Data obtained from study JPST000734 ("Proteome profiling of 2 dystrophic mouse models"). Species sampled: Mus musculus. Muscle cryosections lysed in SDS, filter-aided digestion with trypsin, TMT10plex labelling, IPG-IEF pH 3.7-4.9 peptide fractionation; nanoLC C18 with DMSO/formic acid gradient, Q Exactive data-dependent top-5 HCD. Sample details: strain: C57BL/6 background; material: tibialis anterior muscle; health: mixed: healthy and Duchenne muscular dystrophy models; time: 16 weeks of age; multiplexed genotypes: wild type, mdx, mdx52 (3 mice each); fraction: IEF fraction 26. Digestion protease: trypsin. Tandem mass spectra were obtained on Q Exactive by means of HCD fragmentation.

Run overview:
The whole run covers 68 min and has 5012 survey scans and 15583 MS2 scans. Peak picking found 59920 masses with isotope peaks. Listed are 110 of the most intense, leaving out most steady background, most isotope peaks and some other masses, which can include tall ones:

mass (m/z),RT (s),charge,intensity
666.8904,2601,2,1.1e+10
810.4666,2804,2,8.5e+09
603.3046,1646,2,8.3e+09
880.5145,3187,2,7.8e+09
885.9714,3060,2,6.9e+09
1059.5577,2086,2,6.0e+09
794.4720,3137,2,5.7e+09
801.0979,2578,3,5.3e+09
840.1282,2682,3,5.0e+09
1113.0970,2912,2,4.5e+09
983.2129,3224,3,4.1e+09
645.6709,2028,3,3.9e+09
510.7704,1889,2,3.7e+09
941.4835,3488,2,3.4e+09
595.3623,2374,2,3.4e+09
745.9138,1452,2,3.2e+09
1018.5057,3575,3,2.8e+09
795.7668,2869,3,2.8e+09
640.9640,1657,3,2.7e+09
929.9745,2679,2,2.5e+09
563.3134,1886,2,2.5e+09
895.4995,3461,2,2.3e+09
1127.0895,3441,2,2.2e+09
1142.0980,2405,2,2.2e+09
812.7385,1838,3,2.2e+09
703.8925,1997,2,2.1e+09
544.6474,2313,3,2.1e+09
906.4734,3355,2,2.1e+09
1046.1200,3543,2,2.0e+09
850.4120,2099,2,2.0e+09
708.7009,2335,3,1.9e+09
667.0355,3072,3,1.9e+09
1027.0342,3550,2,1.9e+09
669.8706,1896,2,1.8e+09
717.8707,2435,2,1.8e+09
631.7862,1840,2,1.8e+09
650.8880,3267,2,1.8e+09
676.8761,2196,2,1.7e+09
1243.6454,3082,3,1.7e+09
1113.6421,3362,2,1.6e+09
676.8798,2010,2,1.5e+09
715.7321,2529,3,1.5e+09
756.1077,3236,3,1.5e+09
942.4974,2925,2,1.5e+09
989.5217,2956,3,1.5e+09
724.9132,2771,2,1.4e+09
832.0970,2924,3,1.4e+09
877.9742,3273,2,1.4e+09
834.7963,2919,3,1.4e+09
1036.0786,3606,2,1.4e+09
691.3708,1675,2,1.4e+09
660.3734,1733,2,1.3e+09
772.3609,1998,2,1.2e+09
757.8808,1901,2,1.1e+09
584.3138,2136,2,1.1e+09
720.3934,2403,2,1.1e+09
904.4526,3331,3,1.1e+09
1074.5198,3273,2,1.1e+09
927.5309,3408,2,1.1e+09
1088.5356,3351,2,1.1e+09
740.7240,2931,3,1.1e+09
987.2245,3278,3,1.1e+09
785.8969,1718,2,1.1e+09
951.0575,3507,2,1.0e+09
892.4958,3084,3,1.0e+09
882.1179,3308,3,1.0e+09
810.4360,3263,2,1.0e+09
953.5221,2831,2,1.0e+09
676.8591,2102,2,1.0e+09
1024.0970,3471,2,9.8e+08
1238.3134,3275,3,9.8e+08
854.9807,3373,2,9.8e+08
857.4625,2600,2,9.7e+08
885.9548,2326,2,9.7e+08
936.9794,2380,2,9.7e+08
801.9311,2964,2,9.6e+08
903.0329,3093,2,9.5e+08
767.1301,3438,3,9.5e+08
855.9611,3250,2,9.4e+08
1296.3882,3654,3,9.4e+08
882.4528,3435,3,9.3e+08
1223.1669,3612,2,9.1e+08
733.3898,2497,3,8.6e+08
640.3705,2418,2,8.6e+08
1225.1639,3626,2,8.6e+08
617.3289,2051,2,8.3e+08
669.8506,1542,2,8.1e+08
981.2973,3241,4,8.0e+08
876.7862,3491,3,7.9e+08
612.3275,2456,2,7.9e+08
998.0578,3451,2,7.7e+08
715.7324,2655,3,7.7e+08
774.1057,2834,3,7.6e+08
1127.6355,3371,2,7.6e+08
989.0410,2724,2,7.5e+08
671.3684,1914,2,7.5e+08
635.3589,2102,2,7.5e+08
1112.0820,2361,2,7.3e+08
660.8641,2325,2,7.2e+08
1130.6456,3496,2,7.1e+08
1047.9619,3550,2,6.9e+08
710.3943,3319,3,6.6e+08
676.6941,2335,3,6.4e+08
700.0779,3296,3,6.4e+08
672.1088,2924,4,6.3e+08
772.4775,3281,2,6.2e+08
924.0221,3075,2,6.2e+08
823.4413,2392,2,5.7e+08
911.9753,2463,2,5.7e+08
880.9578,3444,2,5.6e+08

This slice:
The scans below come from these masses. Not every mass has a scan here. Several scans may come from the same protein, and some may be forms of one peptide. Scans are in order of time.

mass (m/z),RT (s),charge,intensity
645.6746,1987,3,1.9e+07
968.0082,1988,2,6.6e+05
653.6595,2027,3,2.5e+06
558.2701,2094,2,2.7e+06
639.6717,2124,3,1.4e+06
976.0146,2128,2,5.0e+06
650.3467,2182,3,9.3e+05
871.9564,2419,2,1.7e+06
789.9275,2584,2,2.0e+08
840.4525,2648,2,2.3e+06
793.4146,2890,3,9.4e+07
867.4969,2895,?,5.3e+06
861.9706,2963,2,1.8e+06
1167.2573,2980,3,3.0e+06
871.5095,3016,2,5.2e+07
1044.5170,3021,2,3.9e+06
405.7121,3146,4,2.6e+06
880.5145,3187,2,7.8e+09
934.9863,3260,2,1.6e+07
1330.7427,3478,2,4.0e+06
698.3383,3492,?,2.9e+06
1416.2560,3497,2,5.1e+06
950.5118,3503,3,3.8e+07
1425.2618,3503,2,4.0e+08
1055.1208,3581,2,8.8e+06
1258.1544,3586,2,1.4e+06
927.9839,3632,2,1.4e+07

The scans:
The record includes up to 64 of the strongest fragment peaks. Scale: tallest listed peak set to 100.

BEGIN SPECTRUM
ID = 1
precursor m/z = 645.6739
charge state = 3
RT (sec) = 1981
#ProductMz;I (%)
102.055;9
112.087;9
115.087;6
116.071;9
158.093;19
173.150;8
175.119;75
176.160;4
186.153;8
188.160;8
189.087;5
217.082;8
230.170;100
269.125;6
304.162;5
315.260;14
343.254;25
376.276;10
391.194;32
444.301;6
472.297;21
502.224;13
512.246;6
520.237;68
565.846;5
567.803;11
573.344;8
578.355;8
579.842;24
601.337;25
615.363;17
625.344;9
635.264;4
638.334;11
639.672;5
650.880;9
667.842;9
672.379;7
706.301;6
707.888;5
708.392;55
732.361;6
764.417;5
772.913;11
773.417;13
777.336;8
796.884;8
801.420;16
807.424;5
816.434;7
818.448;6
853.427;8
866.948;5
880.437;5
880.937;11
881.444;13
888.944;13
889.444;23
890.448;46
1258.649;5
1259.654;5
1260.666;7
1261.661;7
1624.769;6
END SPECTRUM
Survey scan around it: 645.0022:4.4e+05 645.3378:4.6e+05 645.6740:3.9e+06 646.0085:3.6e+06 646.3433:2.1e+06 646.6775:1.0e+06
Possible peptides:
#1 [TMT6plex]-LEEAEK[TMT6plex]AADESER [99%]
Peaks accounted for: 175.12 -> y(1)+, 304.16 -> y(2)+, 391.19 -> y(3)+, 520.24 -> y(4)+, 635.26 -> y(5)+, 706.30 -> y(6)+, 777.34 -> y(7)+, 567.80 -> y(8)++, 667.84 -> y(10)++, 732.36 -> y(11)++, 796.88 -> y(12)++, 343.25 -> b(1)+, 472.30 -> b(2)+, 601.34 -> b(3)+, 672.38 -> b(4)+, 801.42 -> b(5)+, 579.84 -> b(6)++, 615.36 -> b(7)++, 650.88 -> b(8)++, 708.39 -> b(9)++, 772.91 -> b(10)++, 816.43 -> b(11)++, 158.09 -> y(1)-NH3+, 502.22 -> y(4)-H2O+, 807.42 -> b(11)-H2O++, 315.26 -> a(1)+, 444.30 -> a(2)+, 573.34 -> a(3)+, 639.67 -> parent-H2O+++, 189.09 -> internal ES-CO, 217.08 -> internal ES, 102.06 -> Imm-E, 112.09 -> Imm-R-NH3, 230.17 -> tag ion, 773.42 -> b(10)++ 13C

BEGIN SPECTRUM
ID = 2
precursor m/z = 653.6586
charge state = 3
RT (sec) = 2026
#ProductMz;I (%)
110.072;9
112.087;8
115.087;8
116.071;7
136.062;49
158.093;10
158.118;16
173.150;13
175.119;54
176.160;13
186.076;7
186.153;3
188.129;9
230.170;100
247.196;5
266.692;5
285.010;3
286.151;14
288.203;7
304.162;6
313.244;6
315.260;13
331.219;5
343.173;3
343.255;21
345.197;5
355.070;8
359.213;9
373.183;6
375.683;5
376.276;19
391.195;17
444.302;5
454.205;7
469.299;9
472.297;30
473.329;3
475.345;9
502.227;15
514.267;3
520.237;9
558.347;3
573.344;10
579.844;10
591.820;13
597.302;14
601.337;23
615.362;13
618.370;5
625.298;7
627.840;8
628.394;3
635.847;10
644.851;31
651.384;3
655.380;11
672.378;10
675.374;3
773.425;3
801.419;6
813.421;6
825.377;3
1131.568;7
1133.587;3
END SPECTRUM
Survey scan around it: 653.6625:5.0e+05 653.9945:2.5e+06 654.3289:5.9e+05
Against scan 1, this peptide measures about 23.95 Da heavier. The peaks in common include scan 1's b(4)+, b(5)+, b(6)++, b(7)++, y(1)+, y(2)+, y(3)+ and y(4)+.
Possible peptides:
#1 [TMT6plex]-LEEAEK[TMT6plex]AADESER and an aluminium ion in place of three protons (+23.958 Da), position not fixed by the fragments [90%]
Peaks accounted for: 175.12 -> y(1)+, 304.16 -> y(2)+, 391.20 -> y(3)+, 520.24 -> y(4)+, 343.26 -> b(1)+, 472.30 -> b(2)+, 601.34 -> b(3)+, 672.38 -> b(4)+, 801.42 -> b(5)+, 579.84 -> b(6)++, 615.36 -> b(7)++, 158.09 -> y(1)-NH3+, 286.15 -> y(2)-H2O+, 373.18 -> y(3)-H2O+, 502.23 -> y(4)-H2O+, 315.26 -> a(1)+, 444.30 -> a(2)+, 573.34 -> a(3)+, 773.43 -> a(5)+, 558.35 -> internal AEK[TMT6plex], 112.09 -> Imm-R-NH3, 230.17 -> tag ion

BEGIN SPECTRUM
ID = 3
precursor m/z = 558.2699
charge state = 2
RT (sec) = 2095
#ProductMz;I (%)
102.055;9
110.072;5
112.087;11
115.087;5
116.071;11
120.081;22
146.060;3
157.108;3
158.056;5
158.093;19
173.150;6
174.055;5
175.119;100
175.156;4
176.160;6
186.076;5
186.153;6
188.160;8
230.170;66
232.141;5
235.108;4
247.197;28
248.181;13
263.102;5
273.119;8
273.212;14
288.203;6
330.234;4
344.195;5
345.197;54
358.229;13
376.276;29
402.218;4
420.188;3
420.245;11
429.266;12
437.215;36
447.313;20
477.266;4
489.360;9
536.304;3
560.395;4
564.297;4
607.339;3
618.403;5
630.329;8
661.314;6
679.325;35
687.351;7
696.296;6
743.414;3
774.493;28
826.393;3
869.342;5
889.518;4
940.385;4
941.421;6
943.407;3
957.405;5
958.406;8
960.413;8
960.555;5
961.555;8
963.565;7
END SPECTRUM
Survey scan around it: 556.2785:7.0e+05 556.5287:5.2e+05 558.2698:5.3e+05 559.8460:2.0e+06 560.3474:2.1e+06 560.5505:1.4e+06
Possible peptides:
#1 [TMT6plex]-W[Trp->Kynurenin]GSDFDR [90%]
Peaks accounted for: 175.12 -> y(1)+, 437.22 -> y(3)+, 696.30 -> y(6)+, 420.25 -> b(1)+, 477.27 -> b(2)+, 564.30 -> b(3)+, 679.33 -> b(4)+, 826.39 -> b(5)+, 941.42 -> b(6)+, 157.11 -> y(1)-H2O+, 158.09 -> y(1)-NH3+, 273.12 -> y(2)-NH3+, 420.19 -> y(3)-NH3+, 661.31 -> b(4)-H2O+, 536.30 -> a(3)+, 112.09 -> Imm-R-NH3, 120.08 -> Imm-F, 230.17 -> tag ion

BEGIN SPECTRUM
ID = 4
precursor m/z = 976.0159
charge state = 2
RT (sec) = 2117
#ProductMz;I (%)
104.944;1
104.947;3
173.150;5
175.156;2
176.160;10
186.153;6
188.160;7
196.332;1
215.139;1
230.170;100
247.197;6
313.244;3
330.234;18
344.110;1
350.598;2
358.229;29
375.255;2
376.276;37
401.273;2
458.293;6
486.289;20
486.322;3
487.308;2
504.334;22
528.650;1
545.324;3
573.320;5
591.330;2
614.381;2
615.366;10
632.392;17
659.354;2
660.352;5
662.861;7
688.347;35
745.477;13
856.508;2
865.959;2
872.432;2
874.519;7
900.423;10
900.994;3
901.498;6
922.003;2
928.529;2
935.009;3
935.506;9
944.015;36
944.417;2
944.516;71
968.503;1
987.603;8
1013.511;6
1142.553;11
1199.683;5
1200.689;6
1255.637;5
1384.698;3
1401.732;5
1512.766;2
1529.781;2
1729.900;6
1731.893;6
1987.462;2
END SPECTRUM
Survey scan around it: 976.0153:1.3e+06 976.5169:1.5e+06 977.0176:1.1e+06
Possible peptides:
#1 [TMT6plex]-QQSDM[Oxidation]ELEIQQK[TMT6plex] [99%]
Peaks accounted for: 376.28 -> y(1)+, 504.33 -> y(2)+, 632.39 -> y(3)+, 745.48 -> y(4)+, 874.52 -> y(5)+, 987.60 -> y(6)+, 358.23 -> b(1)+, 486.29 -> b(2)+, 573.32 -> b(3)+, 688.35 -> b(4)+, 486.32 -> y(2)-H2O+, 487.31 -> y(2)-NH3+, 614.38 -> y(3)-H2O+, 615.37 -> y(3)-NH3+, 856.51 -> y(5)-H2O+, 1199.68 -> y(8)-CH4SO+, 900.42 -> b(6)-CH4SO+, 1013.51 -> b(7)-CH4SO+, 1142.55 -> b(8)-CH4SO+, 1255.64 -> b(9)-CH4SO+, 330.23 -> a(1)+, 458.29 -> a(2)+, 545.32 -> a(3)+, 660.35 -> a(4)+, 944.02 -> parent-CH4SO++, 230.17 -> tag ion, 944.52 -> parent-CH4SO++ 13C, 1200.69 -> y(8)-CH4SO+ 13C

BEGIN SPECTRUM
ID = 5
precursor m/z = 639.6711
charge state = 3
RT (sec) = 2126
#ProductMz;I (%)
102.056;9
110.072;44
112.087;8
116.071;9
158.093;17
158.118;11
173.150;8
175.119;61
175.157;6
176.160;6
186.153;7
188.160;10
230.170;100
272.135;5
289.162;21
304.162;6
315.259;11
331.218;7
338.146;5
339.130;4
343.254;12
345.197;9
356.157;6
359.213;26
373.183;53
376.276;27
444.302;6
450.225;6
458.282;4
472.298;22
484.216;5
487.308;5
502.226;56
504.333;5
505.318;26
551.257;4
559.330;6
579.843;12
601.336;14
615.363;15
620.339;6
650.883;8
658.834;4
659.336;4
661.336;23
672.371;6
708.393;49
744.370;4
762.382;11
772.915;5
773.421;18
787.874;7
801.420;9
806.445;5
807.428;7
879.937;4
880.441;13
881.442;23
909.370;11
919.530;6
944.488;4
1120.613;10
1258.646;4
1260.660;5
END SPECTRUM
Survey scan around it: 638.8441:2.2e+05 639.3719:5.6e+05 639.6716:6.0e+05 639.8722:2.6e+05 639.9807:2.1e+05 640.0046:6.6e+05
Compared with scan 1, the neutral mass is about 18.01 Da lighter. The peaks in common include that scan's b(5)+, b(6)++, b(7)++, b(8)++, b(9)++, b(10)++, y(1)+ and y(2)+. Moved by the same mass, divided by the ion's charge: that scan's b(11)++ to 807.43, y(3)+ to 373.18, y(4)+ to 502.23, y(10)++ to 658.83, y(12)++ to 787.87.
Possible peptides:
#1 [TMT6plex]-LEEAEK[TMT6plex]AADES[Dehydrated]ER [85%]
Peaks accounted for: 175.12 -> y(1)+, 304.16 -> y(2)+, 373.18 -> y(3)+, 502.23 -> y(4)+, 658.83 -> y(10)++, 787.87 -> y(12)++, 343.25 -> b(1)+, 472.30 -> b(2)+, 601.34 -> b(3)+, 672.37 -> b(4)+, 801.42 -> b(5)+, 579.84 -> b(6)++, 615.36 -> b(7)++, 650.88 -> b(8)++, 708.39 -> b(9)++, 772.92 -> b(10)++, 807.43 -> b(11)++, 158.09 -> y(1)-NH3+, 356.16 -> y(3)-NH3+, 484.22 -> y(4)-H2O+, 315.26 -> a(1)+, 444.30 -> a(2)+, 773.42 -> a(5)+, 487.31 -> internal EK[TMT6plex], 102.06 -> Imm-E, 112.09 -> Imm-R-NH3, 230.17 -> tag ion, 659.34 -> y(10)++ 13C

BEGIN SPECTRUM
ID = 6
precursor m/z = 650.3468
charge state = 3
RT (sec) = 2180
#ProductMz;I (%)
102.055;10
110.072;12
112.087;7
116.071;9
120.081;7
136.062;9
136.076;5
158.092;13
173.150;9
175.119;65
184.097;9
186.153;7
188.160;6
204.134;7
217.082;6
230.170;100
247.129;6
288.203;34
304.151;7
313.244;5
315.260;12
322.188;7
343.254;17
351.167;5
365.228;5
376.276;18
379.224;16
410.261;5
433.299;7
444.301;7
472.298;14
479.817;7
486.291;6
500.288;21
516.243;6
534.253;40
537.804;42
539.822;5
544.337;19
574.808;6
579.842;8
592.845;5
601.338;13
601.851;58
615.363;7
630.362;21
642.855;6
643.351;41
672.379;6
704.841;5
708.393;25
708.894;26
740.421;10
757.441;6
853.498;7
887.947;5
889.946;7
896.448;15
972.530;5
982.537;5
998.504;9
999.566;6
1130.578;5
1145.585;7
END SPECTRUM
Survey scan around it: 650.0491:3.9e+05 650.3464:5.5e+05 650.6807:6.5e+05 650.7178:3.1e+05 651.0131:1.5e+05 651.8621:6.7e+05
Possible peptides:
#1 [TMT6plex]-LEEAEK[TMT6plex]AADE[Methyl]SER [45%]
#2 [TMT6plex]-LEEAEK[TMT6plex]AADESE[Methyl]R [45%]
Peaks accounted for, taking the likeliest candidate: 175.12 -> y(1)+, 534.25 -> y(4)+, 574.81 -> y(8)++, 343.25 -> b(1)+, 472.30 -> b(2)+, 601.34 -> b(3)+, 672.38 -> b(4)+, 579.84 -> b(6)++, 615.36 -> b(7)++, 708.39 -> b(9)++, 158.09 -> y(1)-NH3+, 516.24 -> y(4)-H2O+, 315.26 -> a(1)+, 444.30 -> a(2)+, 102.06 -> Imm-E, 112.09 -> Imm-R-NH3, 230.17 -> tag ion, 708.89 -> b(9)++ 13C

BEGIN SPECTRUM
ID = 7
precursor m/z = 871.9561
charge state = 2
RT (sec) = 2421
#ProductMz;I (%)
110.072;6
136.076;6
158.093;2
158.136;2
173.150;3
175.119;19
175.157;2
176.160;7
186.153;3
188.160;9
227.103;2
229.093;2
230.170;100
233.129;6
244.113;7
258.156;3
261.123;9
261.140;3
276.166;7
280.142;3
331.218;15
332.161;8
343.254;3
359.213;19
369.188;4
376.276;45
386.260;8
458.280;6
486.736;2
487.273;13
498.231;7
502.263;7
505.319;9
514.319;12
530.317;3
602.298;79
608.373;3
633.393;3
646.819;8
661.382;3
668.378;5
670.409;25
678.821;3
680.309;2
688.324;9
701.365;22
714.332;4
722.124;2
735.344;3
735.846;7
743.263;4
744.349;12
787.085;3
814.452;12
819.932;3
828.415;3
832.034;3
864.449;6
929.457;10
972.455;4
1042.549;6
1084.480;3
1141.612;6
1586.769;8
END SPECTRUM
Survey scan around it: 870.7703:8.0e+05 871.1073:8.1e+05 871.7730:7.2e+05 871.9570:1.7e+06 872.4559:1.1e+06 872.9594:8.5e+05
Possible peptides:
#1 [TMT6plex]-EQDVITC[Carbamidomethyl]YEK[TMT6plex] [99%]
Peaks accounted for: 376.28 -> y(1)+, 505.32 -> y(2)+, 668.38 -> y(3)+, 828.42 -> y(4)+, 929.46 -> y(5)+, 1042.55 -> y(6)+, 1141.61 -> y(7)+, 359.21 -> b(1)+, 487.27 -> b(2)+, 602.30 -> b(3)+, 701.37 -> b(4)+, 814.45 -> b(5)+, 331.22 -> a(1)+, 136.08 -> Imm-Y, 230.17 -> tag ion

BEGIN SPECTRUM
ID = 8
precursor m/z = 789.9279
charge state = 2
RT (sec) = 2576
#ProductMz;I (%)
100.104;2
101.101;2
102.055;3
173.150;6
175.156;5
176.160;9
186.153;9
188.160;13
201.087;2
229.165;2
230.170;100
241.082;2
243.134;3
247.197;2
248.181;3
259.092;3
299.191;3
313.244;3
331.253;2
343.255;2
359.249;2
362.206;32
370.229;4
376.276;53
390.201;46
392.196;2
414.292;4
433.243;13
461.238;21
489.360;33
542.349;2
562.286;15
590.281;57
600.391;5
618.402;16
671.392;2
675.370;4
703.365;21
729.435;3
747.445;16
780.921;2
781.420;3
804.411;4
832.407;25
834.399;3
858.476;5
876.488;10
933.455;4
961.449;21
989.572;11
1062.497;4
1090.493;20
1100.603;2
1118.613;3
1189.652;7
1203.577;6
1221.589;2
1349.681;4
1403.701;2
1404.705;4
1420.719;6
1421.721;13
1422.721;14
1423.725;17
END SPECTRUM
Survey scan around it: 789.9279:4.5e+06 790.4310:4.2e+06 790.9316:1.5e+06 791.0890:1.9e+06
Possible peptides:
#1 [TMT6plex]-C[Carbamidomethyl]AELEEELK[TMT6plex] [99%]
Peaks accounted for: 376.28 -> y(1)+, 489.36 -> y(2)+, 618.40 -> y(3)+, 747.45 -> y(4)+, 876.49 -> y(5)+, 989.57 -> y(6)+, 1118.61 -> y(7)+, 1189.65 -> y(8)+, 390.20 -> b(1)+, 461.24 -> b(2)+, 590.28 -> b(3)+, 703.37 -> b(4)+, 832.41 -> b(5)+, 961.45 -> b(6)+, 1090.49 -> b(7)+, 1203.58 -> b(8)+, 359.25 -> y(1)-NH3+, 600.39 -> y(3)-H2O+, 729.44 -> y(4)-H2O+, 858.48 -> y(5)-H2O+, 1100.60 -> y(7)-H2O+, 362.21 -> a(1)+, 433.24 -> a(2)+, 562.29 -> a(3)+, 675.37 -> a(4)+, 804.41 -> a(5)+, 933.46 -> a(6)+, 1062.50 -> a(7)+, 780.92 -> parent-H2O++, 781.42 -> parent-NH3++, 201.09 -> internal AE, 241.08 -> internal EE-H2O, 243.13 -> internal EL, 259.09 -> internal EE, 102.06 -> Imm-E, 230.17 -> tag ion

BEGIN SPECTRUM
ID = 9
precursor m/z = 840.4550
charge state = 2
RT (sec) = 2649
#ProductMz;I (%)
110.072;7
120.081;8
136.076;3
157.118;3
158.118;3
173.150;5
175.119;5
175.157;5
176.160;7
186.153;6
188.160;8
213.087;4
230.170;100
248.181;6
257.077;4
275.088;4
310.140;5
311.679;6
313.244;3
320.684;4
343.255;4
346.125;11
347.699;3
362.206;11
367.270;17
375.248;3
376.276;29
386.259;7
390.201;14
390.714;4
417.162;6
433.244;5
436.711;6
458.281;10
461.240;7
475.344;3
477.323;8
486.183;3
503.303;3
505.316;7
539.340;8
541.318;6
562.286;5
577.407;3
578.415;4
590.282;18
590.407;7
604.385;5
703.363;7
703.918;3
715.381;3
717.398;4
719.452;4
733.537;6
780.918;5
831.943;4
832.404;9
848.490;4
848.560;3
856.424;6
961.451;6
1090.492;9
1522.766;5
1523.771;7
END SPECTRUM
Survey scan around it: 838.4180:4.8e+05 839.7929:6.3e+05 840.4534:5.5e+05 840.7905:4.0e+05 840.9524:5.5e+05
Compared with scan 8, the neutral mass is about 101.05 Da heavier. The peaks in common include scan 8's b(1)+, b(2)+, b(3)+, b(4)+, b(5)+, b(6)+ and b(7)+. Shifted by that mass: that scan's y(1)+ to 477.32 (y(2)+ here), y(2)+ to 590.41 (y(3)+ here), y(3)+ to 719.45 (y(4)+ here), y(4)+ to 848.49 (y(5)+ here).
Possible peptides:
#1 [TMT6plex]-C[Carbamidomethyl]AELEEELK[TMT6plex]T [99%]
Peaks accounted for: 477.32 -> y(2)+, 590.41 -> y(3)+, 719.45 -> y(4)+, 848.49 -> y(5)+, 390.20 -> b(1)+, 461.24 -> b(2)+, 590.28 -> b(3)+, 703.36 -> b(4)+, 832.40 -> b(5)+, 961.45 -> b(6)+, 1090.49 -> b(7)+, 780.92 -> b(9)++, 362.21 -> a(1)+, 433.24 -> a(2)+, 562.29 -> a(3)+, 831.94 -> parent-NH3++, 230.17 -> tag ion

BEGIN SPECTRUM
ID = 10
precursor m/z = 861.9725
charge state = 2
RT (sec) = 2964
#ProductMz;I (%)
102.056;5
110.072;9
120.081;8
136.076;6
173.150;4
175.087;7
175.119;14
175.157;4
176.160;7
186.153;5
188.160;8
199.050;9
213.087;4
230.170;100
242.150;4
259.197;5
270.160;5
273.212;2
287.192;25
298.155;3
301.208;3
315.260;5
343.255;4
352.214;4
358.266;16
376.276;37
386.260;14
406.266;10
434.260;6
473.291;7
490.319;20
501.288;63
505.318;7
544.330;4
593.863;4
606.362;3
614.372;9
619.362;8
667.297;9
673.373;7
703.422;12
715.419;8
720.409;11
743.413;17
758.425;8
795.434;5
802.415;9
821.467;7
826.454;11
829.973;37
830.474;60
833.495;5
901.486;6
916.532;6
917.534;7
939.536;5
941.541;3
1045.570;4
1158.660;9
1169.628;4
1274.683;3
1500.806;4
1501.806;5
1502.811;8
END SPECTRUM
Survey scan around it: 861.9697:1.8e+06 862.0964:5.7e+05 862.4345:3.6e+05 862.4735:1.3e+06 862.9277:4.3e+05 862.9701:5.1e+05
Possible peptides:
#1 [TMT6plex]-GVDLEM[Oxidation]LTENK[TMT6plex] [99%]
Peaks accounted for: 376.28 -> y(1)+, 490.32 -> y(2)+, 619.36 -> y(3)+, 720.41 -> y(4)+, 833.50 -> y(5)+, 287.19 -> b(1)+, 386.26 -> b(2)+, 501.29 -> b(3)+, 614.37 -> b(4)+, 743.41 -> b(5)+, 916.53 -> y(6)-CH4SO+, 1045.57 -> y(7)-CH4SO+, 1158.66 -> y(8)-CH4SO+, 826.45 -> b(6)-CH4SO+, 939.54 -> b(7)-CH4SO+, 1169.63 -> b(9)-CH4SO+, 259.20 -> a(1)+, 358.27 -> a(2)+, 473.29 -> a(3)+, 715.42 -> a(5)+, 829.97 -> parent-CH4SO++, 102.06 -> Imm-E, 230.17 -> tag ion, 830.47 -> parent-CH4SO++ 13C

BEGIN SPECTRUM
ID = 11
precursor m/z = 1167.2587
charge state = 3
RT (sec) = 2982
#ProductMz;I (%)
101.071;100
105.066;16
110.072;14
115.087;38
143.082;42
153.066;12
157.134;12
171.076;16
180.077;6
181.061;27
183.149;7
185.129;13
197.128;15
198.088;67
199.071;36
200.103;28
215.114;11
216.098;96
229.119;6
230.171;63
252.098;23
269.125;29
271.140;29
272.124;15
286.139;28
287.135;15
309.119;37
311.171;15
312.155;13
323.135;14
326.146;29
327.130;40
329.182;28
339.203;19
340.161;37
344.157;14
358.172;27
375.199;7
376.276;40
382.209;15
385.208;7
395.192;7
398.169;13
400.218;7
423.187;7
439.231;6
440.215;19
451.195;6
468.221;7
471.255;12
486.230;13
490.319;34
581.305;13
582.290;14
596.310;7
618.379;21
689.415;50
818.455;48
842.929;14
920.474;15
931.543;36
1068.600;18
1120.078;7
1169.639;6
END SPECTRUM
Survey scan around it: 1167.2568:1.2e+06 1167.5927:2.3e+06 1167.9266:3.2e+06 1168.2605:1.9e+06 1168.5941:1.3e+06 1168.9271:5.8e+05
Possible peptides:
#1 AAQSQLSQGDLVVAIDGVNTDTM[Oxidation]THLEAQNK[TMT6plex] [90%]
Peaks accounted for: 376.28 -> y(1)+, 490.32 -> y(2)+, 618.38 -> y(3)+, 689.42 -> y(4)+, 818.46 -> y(5)+, 931.54 -> y(6)+, 1068.60 -> y(7)+, 1169.64 -> y(8)+, 143.08 -> b(2)+, 271.14 -> b(3)+, 358.17 -> b(4)+, 486.23 -> b(5)+, 340.16 -> b(4)-H2O+, 468.22 -> b(5)-H2O+, 581.31 -> b(6)-H2O+, 582.29 -> b(6)-NH3+, 115.09 -> a(2)+, 269.13 -> internal AQS-H2O, 272.12 -> internal DGV, 286.14 -> internal GDL, 287.14 -> internal AQS, 311.17 -> internal SQL-H2O, 326.15 -> internal QSQ-H2O, 329.18 -> internal SQL, 344.16 -> internal QSQ, 385.21 -> internal GDLV, 101.07 -> Imm-Q, 110.07 -> Imm-H, 230.17 -> tag ion

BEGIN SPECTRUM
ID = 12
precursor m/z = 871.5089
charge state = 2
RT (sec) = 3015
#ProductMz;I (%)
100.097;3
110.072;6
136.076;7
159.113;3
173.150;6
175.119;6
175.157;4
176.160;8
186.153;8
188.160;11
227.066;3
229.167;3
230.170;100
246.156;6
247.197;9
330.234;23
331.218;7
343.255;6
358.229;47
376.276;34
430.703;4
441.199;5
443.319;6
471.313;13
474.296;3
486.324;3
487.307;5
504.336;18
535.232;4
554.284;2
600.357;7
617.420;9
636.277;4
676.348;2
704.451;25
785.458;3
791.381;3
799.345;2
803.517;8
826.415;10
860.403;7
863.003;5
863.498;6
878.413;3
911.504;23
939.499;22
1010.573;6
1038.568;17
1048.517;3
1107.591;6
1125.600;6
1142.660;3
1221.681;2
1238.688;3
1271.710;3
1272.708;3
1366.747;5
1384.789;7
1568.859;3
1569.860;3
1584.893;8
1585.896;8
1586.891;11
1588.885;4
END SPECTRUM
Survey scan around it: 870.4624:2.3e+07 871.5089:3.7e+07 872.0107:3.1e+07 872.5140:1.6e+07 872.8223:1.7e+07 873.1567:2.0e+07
Possible peptides:
#1 [TMT6plex]-QLED[Dehydrated]ELVSLQK[TMT6plex] [75%]
#2 [TMT6plex]-QLEDE[Dehydrated]LVSLQK[TMT6plex] [15%]
Peaks accounted for, taking the likeliest candidate: 376.28 -> y(1)+, 504.34 -> y(2)+, 617.42 -> y(3)+, 704.45 -> y(4)+, 803.52 -> y(5)+, 1142.66 -> y(8)+, 1271.71 -> y(9)+, 1384.79 -> y(10)+, 358.23 -> b(1)+, 471.31 -> b(2)+, 600.36 -> b(3)+, 826.42 -> b(5)+, 939.50 -> b(6)+, 1038.57 -> b(7)+, 1125.60 -> b(8)+, 1238.69 -> b(9)+, 1366.75 -> b(10)+, 486.32 -> y(2)-H2O+, 487.31 -> y(2)-NH3+, 1107.59 -> b(8)-H2O+, 330.23 -> a(1)+, 443.32 -> a(2)+, 911.50 -> a(6)+, 1010.57 -> a(7)+, 863.00 -> parent-NH3++, 227.07 -> internal ED[Dehydrated], 230.17 -> tag ion, 863.50 -> parent-NH3++ 13C, 1272.71 -> y(9)+ 13C

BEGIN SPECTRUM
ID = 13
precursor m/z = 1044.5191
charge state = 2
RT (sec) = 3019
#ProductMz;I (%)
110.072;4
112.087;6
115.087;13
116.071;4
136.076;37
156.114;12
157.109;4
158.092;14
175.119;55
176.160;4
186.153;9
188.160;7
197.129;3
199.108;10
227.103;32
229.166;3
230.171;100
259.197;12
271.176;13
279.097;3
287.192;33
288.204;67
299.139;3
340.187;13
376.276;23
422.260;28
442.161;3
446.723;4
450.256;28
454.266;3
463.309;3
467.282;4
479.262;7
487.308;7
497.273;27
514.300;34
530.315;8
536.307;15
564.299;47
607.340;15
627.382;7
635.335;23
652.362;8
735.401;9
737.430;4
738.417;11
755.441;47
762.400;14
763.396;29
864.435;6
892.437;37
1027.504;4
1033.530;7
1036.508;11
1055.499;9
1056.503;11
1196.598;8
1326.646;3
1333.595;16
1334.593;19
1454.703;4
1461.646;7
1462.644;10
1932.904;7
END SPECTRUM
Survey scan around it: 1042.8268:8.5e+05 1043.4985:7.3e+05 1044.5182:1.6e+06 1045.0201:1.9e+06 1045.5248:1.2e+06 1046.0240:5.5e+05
Possible peptides:
#1 [TMT6plex]-GYNAQEYYDQIPELR [75%]
Peaks accounted for: 175.12 -> y(1)+, 288.20 -> y(2)+, 514.30 -> y(4)+, 627.38 -> y(5)+, 755.44 -> y(6)+, 1033.53 -> y(8)+, 1196.60 -> y(9)+, 287.19 -> b(1)+, 450.26 -> b(2)+, 564.30 -> b(3)+, 635.34 -> b(4)+, 763.40 -> b(5)+, 892.44 -> b(6)+, 1055.50 -> b(7)+, 1333.60 -> b(9)+, 1461.65 -> b(10)+, 157.11 -> y(1)-H2O+, 158.09 -> y(1)-NH3+, 271.18 -> y(2)-NH3+, 497.27 -> y(4)-NH3+, 737.43 -> y(6)-H2O+, 738.42 -> y(6)-NH3+, 259.20 -> a(1)+, 422.26 -> a(2)+, 536.31 -> a(3)+, 607.34 -> a(4)+, 735.40 -> a(5)+, 1027.50 -> a(7)+, 199.11 -> internal PE-CO, 227.10 -> internal PE, 279.10 -> internal YD, 340.19 -> internal IPE, 442.16 -> internal YYD, 112.09 -> Imm-R-NH3, 136.08 -> Imm-Y, 230.17 -> tag ion, 1056.50 -> b(7)+ 13C, 1334.59 -> b(9)+ 13C, 1462.64 -> b(10)+ 13C

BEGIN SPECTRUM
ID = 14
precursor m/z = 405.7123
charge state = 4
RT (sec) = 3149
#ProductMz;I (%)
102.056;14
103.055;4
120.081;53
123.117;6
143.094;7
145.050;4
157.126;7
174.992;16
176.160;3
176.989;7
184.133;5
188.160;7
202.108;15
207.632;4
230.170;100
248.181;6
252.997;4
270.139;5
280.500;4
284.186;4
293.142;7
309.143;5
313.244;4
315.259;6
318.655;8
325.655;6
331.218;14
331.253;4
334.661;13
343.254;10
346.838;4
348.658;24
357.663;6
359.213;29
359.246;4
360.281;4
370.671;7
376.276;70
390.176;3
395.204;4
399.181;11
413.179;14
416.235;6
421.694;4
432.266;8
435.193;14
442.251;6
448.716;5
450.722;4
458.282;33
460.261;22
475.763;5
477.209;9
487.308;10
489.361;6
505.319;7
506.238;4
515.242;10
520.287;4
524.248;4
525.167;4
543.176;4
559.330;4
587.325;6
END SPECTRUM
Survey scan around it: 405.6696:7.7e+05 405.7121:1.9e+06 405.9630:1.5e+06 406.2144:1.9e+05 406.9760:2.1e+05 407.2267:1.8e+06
Possible peptides:
#1 [TMT6plex]-ETLEEVFEK[TMT6plex] plus a calcium ion in place of two protons (+37.947 Da), site not determined [90%]
Peaks accounted for: 376.28 -> y(1)+, 505.32 -> y(2)+, 524.25 -> y(6)++, 359.21 -> b(1)+, 460.26 -> b(2)+, 359.25 -> y(1)-NH3+, 487.31 -> y(2)-H2O+, 450.72 -> y(5)-H2O++, 515.24 -> y(6)-H2O++, 442.25 -> b(2)-H2O+, 331.22 -> a(1)+, 432.27 -> a(2)+, 543.18 -> internal EE[Cation:Ca]VF, 102.06 -> Imm-E, 120.08 -> Imm-F, 230.17 -> tag ion

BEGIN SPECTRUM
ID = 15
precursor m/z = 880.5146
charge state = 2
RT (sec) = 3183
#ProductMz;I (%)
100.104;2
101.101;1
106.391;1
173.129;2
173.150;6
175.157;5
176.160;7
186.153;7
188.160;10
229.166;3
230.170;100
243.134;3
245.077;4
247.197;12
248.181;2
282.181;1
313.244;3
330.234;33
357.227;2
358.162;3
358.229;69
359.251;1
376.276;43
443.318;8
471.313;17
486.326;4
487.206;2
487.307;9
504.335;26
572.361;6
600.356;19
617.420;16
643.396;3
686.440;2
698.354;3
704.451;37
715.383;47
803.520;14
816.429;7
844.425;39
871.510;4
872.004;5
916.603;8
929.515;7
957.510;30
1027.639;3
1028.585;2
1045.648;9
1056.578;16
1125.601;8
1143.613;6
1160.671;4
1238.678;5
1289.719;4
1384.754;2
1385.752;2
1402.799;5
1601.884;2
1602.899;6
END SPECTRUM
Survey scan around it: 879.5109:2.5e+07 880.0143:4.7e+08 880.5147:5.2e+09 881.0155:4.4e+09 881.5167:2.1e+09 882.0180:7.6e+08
Possible peptides:
#1 [TMT6plex]-QLEDELVSLQK[TMT6plex] [99%]
Peaks accounted for: 376.28 -> y(1)+, 504.34 -> y(2)+, 617.42 -> y(3)+, 704.45 -> y(4)+, 803.52 -> y(5)+, 916.60 -> y(6)+, 1045.65 -> y(7)+, 1160.67 -> y(8)+, 1289.72 -> y(9)+, 1402.80 -> y(10)+, 358.23 -> b(1)+, 471.31 -> b(2)+, 600.36 -> b(3)+, 715.38 -> b(4)+, 844.43 -> b(5)+, 957.51 -> b(6)+, 1056.58 -> b(7)+, 1143.61 -> b(8)+, 1384.75 -> b(10)+, 359.25 -> y(1)-NH3+, 486.33 -> y(2)-H2O+, 487.31 -> y(2)-NH3+, 686.44 -> y(4)-H2O+, 1027.64 -> y(7)-H2O+, 698.35 -> b(4)-NH3+, 1125.60 -> b(8)-H2O+, 1238.68 -> b(9)-H2O+, 330.23 -> a(1)+, 443.32 -> a(2)+, 572.36 -> a(3)+, 816.43 -> a(5)+, 929.52 -> a(6)+, 1028.59 -> a(7)+, 871.51 -> parent-H2O++, 872.00 -> parent-NH3++, 243.13 -> internal LE, 245.08 -> internal ED, 358.16 -> internal LED, 487.21 -> internal LEDE, 230.17 -> tag ion, 1385.75 -> b(10)+ 13C

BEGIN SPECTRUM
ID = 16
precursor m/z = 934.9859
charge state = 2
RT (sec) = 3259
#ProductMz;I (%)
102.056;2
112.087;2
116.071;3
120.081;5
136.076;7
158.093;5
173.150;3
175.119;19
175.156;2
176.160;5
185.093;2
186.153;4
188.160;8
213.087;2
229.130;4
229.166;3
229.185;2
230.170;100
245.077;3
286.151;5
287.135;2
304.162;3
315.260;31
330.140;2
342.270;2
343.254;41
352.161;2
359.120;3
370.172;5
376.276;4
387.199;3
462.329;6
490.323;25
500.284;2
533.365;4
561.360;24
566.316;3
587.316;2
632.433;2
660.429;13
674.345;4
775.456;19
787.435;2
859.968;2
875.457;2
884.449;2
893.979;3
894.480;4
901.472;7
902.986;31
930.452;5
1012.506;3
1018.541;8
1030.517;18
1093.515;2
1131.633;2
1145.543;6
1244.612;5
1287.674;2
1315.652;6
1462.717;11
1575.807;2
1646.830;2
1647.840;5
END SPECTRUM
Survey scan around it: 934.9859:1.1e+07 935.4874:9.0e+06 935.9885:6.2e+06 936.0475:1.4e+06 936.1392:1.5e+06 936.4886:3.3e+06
Possible peptides:
#1 [TMT6plex]-IFAVDENLSSIM[Oxidation]ER [99%]
Peaks accounted for: 175.12 -> y(1)+, 304.16 -> y(2)+, 343.25 -> b(1)+, 490.32 -> b(2)+, 561.36 -> b(3)+, 660.43 -> b(4)+, 775.46 -> b(5)+, 1018.54 -> b(7)+, 1131.63 -> b(8)+, 158.09 -> y(1)-NH3+, 286.15 -> y(2)-H2O+, 287.14 -> y(2)-NH3+, 387.20 -> y(3)-CH4SO+, 500.28 -> y(4)-CH4SO+, 587.32 -> y(5)-CH4SO+, 674.35 -> y(6)-CH4SO+, 787.44 -> y(7)-CH4SO+, 901.47 -> y(8)-CH4SO+, 1030.52 -> y(9)-CH4SO+, 1145.54 -> y(10)-CH4SO+, 1244.61 -> y(11)-CH4SO+, 1315.65 -> y(12)-CH4SO+, 1462.72 -> y(13)-CH4SO+, 1287.67 -> b(10)-H2O+, 315.26 -> a(1)+, 462.33 -> a(2)+, 533.37 -> a(3)+, 632.43 -> a(4)+, 902.99 -> parent-CH4SO++, 245.08 -> internal DE, 359.12 -> internal DEN, 102.06 -> Imm-E, 112.09 -> Imm-R-NH3, 120.08 -> Imm-F, 230.17 -> tag ion

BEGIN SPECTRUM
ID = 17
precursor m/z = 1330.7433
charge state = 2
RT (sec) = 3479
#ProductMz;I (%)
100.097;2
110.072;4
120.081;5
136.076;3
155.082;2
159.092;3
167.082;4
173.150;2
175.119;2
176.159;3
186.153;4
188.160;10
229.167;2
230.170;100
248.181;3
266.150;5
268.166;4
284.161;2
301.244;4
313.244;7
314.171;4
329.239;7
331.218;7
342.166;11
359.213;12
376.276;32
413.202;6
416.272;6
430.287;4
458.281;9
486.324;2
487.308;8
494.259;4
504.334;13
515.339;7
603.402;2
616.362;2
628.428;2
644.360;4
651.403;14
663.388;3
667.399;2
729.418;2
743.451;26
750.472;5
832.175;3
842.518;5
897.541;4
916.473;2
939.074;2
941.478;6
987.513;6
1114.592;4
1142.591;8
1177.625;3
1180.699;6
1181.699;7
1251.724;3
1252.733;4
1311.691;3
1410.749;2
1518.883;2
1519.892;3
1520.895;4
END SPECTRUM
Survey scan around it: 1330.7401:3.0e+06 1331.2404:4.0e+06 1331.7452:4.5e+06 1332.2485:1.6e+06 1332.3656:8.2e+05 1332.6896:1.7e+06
Possible peptides:
#1 [Acetyl]-ADLANEEK[TMT6plex]PAVAPSVFVFQK[TMT6plex] [99%]
Peaks accounted for: 376.28 -> y(1)+, 504.33 -> y(2)+, 651.40 -> y(3)+, 750.47 -> y(4)+, 897.54 -> y(5)+, 1180.70 -> y(8)+, 1251.72 -> y(9)+, 1518.88 -> y(12)+, 342.17 -> b(3)+, 413.20 -> b(4)+, 1142.59 -> b(8)+, 486.32 -> y(2)-H2O+, 487.31 -> y(2)-NH3+, 314.17 -> a(3)+, 1114.59 -> a(8)+, 266.15 -> internal PSV-H2O, 268.17 -> internal PAV, 284.16 -> internal PSV, 120.08 -> Imm-F, 230.17 -> tag ion, 1181.70 -> y(8)+ 13C, 1252.73 -> y(9)+ 13C

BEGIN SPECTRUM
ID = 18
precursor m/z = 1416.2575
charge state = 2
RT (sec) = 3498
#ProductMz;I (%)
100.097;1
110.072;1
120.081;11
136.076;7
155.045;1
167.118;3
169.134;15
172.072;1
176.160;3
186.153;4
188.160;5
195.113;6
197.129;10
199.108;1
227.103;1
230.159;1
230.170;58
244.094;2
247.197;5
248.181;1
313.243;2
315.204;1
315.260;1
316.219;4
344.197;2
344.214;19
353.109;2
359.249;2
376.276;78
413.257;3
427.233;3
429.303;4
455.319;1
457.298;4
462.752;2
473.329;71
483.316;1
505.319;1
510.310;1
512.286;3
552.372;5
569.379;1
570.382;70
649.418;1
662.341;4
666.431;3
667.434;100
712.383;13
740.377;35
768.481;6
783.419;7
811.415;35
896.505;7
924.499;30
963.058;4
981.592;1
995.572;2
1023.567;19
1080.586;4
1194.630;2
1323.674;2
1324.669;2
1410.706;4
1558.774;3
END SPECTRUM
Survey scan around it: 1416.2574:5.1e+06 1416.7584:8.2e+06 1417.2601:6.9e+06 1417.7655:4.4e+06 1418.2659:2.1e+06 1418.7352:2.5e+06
Possible peptides:
#1 [TMT6plex]-NID[Dehydrated]GEALVGNESFYPVFTPPPK[TMT6plex] [75%]
#2 [TMT6plex]-NIDGE[Dehydrated]ALVGNESFYPVFTPPPK[TMT6plex] [15%]
Peaks accounted for, taking the likeliest candidate: 376.28 -> y(1)+, 473.33 -> y(2)+, 570.38 -> y(3)+, 667.43 -> y(4)+, 768.48 -> y(5)+, 344.21 -> b(1)+, 457.30 -> b(2)+, 740.38 -> b(5)+, 811.42 -> b(6)+, 924.50 -> b(7)+, 1023.57 -> b(8)+, 1080.59 -> b(9)+, 1194.63 -> b(10)+, 1323.67 -> b(11)+, 1410.71 -> b(12)+, 359.25 -> y(1)-NH3+, 455.32 -> y(2)-H2O+, 552.37 -> y(3)-H2O+, 316.22 -> a(1)+, 429.30 -> a(2)+, 712.38 -> a(5)+, 783.42 -> a(6)+, 896.51 -> a(7)+, 995.57 -> a(8)+, 155.05 -> internal D[Dehydrated]G, 167.12 -> internal PP-CO, 169.13 -> internal PV-CO, 172.07 -> internal GN, 195.11 -> internal PP, 197.13 -> internal PV, 199.11 -> internal TP, 244.09 -> internal NE, 344.20 -> internal PVF, 120.08 -> Imm-F, 136.08 -> Imm-Y, 230.17 -> tag ion, 1324.67 -> b(11)+ 13C

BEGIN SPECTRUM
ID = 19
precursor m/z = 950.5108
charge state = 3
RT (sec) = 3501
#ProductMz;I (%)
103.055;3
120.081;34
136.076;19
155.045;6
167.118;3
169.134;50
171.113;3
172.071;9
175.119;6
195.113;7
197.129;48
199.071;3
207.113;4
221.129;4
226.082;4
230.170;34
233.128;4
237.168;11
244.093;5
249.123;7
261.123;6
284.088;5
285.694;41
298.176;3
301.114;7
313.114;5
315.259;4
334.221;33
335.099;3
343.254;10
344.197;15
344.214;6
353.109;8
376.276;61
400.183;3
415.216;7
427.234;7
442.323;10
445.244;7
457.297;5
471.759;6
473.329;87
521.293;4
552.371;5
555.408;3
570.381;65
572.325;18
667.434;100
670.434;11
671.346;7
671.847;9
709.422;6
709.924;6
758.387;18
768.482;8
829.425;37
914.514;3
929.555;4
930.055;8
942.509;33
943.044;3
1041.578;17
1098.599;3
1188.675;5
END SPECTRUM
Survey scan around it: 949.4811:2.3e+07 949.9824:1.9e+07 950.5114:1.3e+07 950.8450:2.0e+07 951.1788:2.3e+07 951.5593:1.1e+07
Possible peptides:
#1 [TMT6plex]-NIDGEALVGNESFYPVFTPPPK[TMT6plex] [99%]
Peaks accounted for: 376.28 -> y(1)+, 473.33 -> y(2)+, 237.17 -> y(2)++, 570.38 -> y(3)+, 285.69 -> y(3)++, 667.43 -> y(4)+, 334.22 -> y(4)++, 768.48 -> y(5)+, 344.21 -> b(1)+, 457.30 -> b(2)+, 572.33 -> b(3)+, 758.39 -> b(5)+, 829.43 -> b(6)+, 942.51 -> b(7)+, 1041.58 -> b(8)+, 1098.60 -> b(9)+, 552.37 -> y(3)-H2O+, 914.51 -> a(7)+, 167.12 -> internal PP-CO, 169.13 -> internal PV-CO, 172.07 -> internal GN, 195.11 -> internal PP, 197.13 -> internal PV, 221.13 -> internal FT-CO, 226.08 -> internal NE-H2O, 233.13 -> internal YP-CO, 244.09 -> internal NE, 249.12 -> internal FT, 261.12 -> internal YP, 301.11 -> internal GNE, 344.20 -> internal PVF, 400.18 -> internal VGNE, 445.24 -> internal PVFT, 120.08 -> Imm-F, 136.08 -> Imm-Y, 230.17 -> tag ion

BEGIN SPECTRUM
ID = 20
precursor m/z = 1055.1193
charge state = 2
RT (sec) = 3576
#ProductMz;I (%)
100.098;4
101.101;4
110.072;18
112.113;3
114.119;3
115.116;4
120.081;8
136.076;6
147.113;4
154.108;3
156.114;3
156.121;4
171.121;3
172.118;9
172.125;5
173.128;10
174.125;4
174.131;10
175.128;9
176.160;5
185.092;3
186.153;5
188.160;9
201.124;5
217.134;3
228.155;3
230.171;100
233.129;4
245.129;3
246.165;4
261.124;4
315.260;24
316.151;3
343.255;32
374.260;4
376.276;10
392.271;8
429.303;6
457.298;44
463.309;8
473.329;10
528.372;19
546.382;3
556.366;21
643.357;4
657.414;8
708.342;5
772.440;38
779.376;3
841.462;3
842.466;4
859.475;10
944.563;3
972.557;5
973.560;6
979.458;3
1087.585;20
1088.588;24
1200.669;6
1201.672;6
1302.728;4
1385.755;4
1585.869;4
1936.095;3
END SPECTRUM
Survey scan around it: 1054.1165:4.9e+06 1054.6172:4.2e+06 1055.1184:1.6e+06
Possible peptides: unknown

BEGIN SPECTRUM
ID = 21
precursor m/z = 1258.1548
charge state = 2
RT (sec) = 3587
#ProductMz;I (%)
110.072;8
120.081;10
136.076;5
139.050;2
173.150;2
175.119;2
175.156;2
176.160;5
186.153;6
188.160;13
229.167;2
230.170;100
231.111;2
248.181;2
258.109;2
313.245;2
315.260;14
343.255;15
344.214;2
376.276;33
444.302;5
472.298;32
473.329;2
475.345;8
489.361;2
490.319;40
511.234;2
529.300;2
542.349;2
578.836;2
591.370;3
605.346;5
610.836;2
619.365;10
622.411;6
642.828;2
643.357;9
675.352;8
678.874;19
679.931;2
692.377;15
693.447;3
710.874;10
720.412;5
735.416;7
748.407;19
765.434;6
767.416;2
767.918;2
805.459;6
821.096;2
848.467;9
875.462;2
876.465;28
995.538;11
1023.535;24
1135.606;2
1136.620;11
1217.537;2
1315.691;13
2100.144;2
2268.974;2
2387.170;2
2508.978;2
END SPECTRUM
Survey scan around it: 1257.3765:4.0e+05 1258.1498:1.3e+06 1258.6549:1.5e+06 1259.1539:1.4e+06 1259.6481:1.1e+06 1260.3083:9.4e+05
Possible peptides:
#1 [TMT6plex]-IEFEQFLPM[Oxidation]MQAISN[Deamidated]NK[TMT6plex] [90%]
Peaks accounted for: 376.28 -> y(1)+, 490.32 -> y(2)+, 605.35 -> y(3)+, 692.38 -> y(4)+, 805.46 -> y(5)+, 1135.61 -> y(8)+, 343.26 -> b(1)+, 472.30 -> b(2)+, 619.37 -> b(3)+, 748.41 -> b(4)+, 876.47 -> b(5)+, 1023.54 -> b(6)+, 1136.62 -> b(7)+, 675.35 -> y(4)-NH3+, 1315.69 -> y(10)-CH4SO+, 315.26 -> a(1)+, 444.30 -> a(2)+, 591.37 -> a(3)+, 720.41 -> a(4)+, 848.47 -> a(5)+, 995.54 -> a(6)+, 258.11 -> internal EQ, 120.08 -> Imm-F, 230.17 -> tag ion

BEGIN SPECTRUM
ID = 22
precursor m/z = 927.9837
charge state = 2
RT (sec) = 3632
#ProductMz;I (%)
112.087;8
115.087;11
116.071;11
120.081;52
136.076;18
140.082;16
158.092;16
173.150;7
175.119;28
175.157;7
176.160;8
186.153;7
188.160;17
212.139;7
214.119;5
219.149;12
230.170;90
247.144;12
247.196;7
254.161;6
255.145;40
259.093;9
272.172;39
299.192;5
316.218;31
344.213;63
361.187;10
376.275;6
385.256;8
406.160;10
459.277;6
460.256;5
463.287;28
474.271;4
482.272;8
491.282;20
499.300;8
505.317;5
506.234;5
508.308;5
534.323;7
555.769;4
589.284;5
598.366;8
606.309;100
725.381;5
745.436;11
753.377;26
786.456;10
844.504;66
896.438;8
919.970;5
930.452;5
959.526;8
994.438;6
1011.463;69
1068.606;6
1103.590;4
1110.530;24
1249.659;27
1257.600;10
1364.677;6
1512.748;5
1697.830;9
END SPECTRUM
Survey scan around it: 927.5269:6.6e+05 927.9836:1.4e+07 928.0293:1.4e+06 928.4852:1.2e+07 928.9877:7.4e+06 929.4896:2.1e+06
Possible peptides:
#1 [TMT6plex]-NFDFE[Methyl]DVFVNIPR [90%]
Peaks accounted for: 175.12 -> y(1)+, 272.17 -> y(2)+, 385.26 -> y(3)+, 499.30 -> y(4)+, 598.37 -> y(5)+, 745.44 -> y(6)+, 844.50 -> y(7)+, 959.53 -> y(8)+, 1249.66 -> y(10)+, 1364.68 -> y(11)+, 344.21 -> b(1)+, 491.28 -> b(2)+, 606.31 -> b(3)+, 753.38 -> b(4)+, 896.44 -> b(5)+, 1011.46 -> b(6)+, 1110.53 -> b(7)+, 1257.60 -> b(8)+, 158.09 -> y(1)-NH3+, 254.16 -> y(2)-H2O+, 255.15 -> y(2)-NH3+, 482.27 -> y(4)-NH3+, 589.28 -> b(3)-NH3+, 994.44 -> b(6)-NH3+, 316.22 -> a(1)+, 463.29 -> a(2)+, 725.38 -> a(4)+, 214.12 -> internal VN, 219.15 -> internal VF-CO, 247.14 -> internal VF, 259.09 -> internal E[Methyl]D, 361.19 -> internal FVN, 406.16 -> internal DFE[Methyl], 460.26 -> internal VFVN, 474.27 -> internal FVNI, 112.09 -> Imm-R-NH3, 120.08 -> Imm-F, 230.17 -> tag ion

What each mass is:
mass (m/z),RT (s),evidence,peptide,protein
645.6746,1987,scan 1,[TMT6plex]-LEEAEK[TMT6plex]AADESER,Tpm1 (or a close relative)
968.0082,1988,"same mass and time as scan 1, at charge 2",[TMT6plex]-LEEAEK[TMT6plex]AADESER,Tpm1 (or a close relative)
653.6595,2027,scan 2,[TMT6plex]-LEEAEK[TMT6plex]AADESER + an aluminium ion in place of three protons (+23.958 Da) (site open),Tpm1 (or a close relative)
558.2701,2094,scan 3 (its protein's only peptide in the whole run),[TMT6plex]-W[Trp->Kynurenin]GSDFDR,Myo18a (rests on one peptide)
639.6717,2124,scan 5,[TMT6plex]-LEEAEK[TMT6plex]AADES[Dehydrated]ER,Tpm1 (or a close relative)
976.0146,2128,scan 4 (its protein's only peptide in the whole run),[TMT6plex]-QQSDM[Oxidation]ELEIQQK[TMT6plex],Iars2 (rests on one peptide)
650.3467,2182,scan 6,[TMT6plex]-LEEAEK[TMT6plex]AADE[Methyl]SER (site uncertain),Tpm1 (or a close relative)
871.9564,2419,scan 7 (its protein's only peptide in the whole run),[TMT6plex]-EQDVITC[Carbamidomethyl]YEK[TMT6plex],Ttc7b (rests on one peptide)
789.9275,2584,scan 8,[TMT6plex]-C[Carbamidomethyl]AELEEELK[TMT6plex],Tpm1
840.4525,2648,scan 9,[TMT6plex]-C[Carbamidomethyl]AELEEELK[TMT6plex]T,Tpm1
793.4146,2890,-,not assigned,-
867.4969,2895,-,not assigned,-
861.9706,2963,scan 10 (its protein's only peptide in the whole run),[TMT6plex]-GVDLEM[Oxidation]LTENK[TMT6plex],Sash1 (rests on one peptide)
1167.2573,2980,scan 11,AAQSQLSQGDLVVAIDGVNTDTM[Oxidation]THLEAQNK[TMT6plex],Ldb3
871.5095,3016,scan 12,[TMT6plex]-QLED[Dehydrated]ELVSLQK[TMT6plex] (site uncertain),Tpm1
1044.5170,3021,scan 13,[TMT6plex]-GYNAQEYYDQIPELR (uncertain),-
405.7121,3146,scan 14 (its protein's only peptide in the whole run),[TMT6plex]-ETLEEVFEK[TMT6plex] with a calcium ion in place of two protons (+37.947 Da) (unlocalised),Ncl (rests on one peptide)
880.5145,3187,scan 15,[TMT6plex]-QLEDELVSLQK[TMT6plex],Tpm1
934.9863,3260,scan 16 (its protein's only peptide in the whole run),[TMT6plex]-IFAVDENLSSIM[Oxidation]ER,Usp15 (rests on one peptide)
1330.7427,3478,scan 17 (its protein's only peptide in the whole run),[Acetyl]-ADLANEEK[TMT6plex]PAVAPSVFVFQK[TMT6plex],Ranbp3 (rests on one peptide)
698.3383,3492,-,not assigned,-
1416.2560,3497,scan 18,[TMT6plex]-NID[Dehydrated]GEALVGNESFYPVFTPPPK[TMT6plex] (site uncertain),Ampd1
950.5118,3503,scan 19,[TMT6plex]-NIDGEALVGNESFYPVFTPPPK[TMT6plex],Ampd1
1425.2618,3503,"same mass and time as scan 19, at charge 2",[TMT6plex]-NIDGEALVGNESFYPVFTPPPK[TMT6plex],Ampd1
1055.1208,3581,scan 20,not assigned,-
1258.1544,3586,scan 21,[TMT6plex]-IEFEQFLPM[Oxidation]MQAISN[Deamidated]NK[TMT6plex],Myl1
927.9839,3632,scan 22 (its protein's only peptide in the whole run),[TMT6plex]-NFDFE[Methyl]DVFVNIPR,Ndufa9 (rests on one peptide)

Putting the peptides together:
- Scans 1, 2, 5, 6, 8, 9, 12 and 15: 4 peptides of Tropomyosin alpha-1 chain (Tpm1, P58771). These scans cover residues 38-48, 113-125 and 190-199 of its 284 residues. 1 of the peptides could also come from a close relative.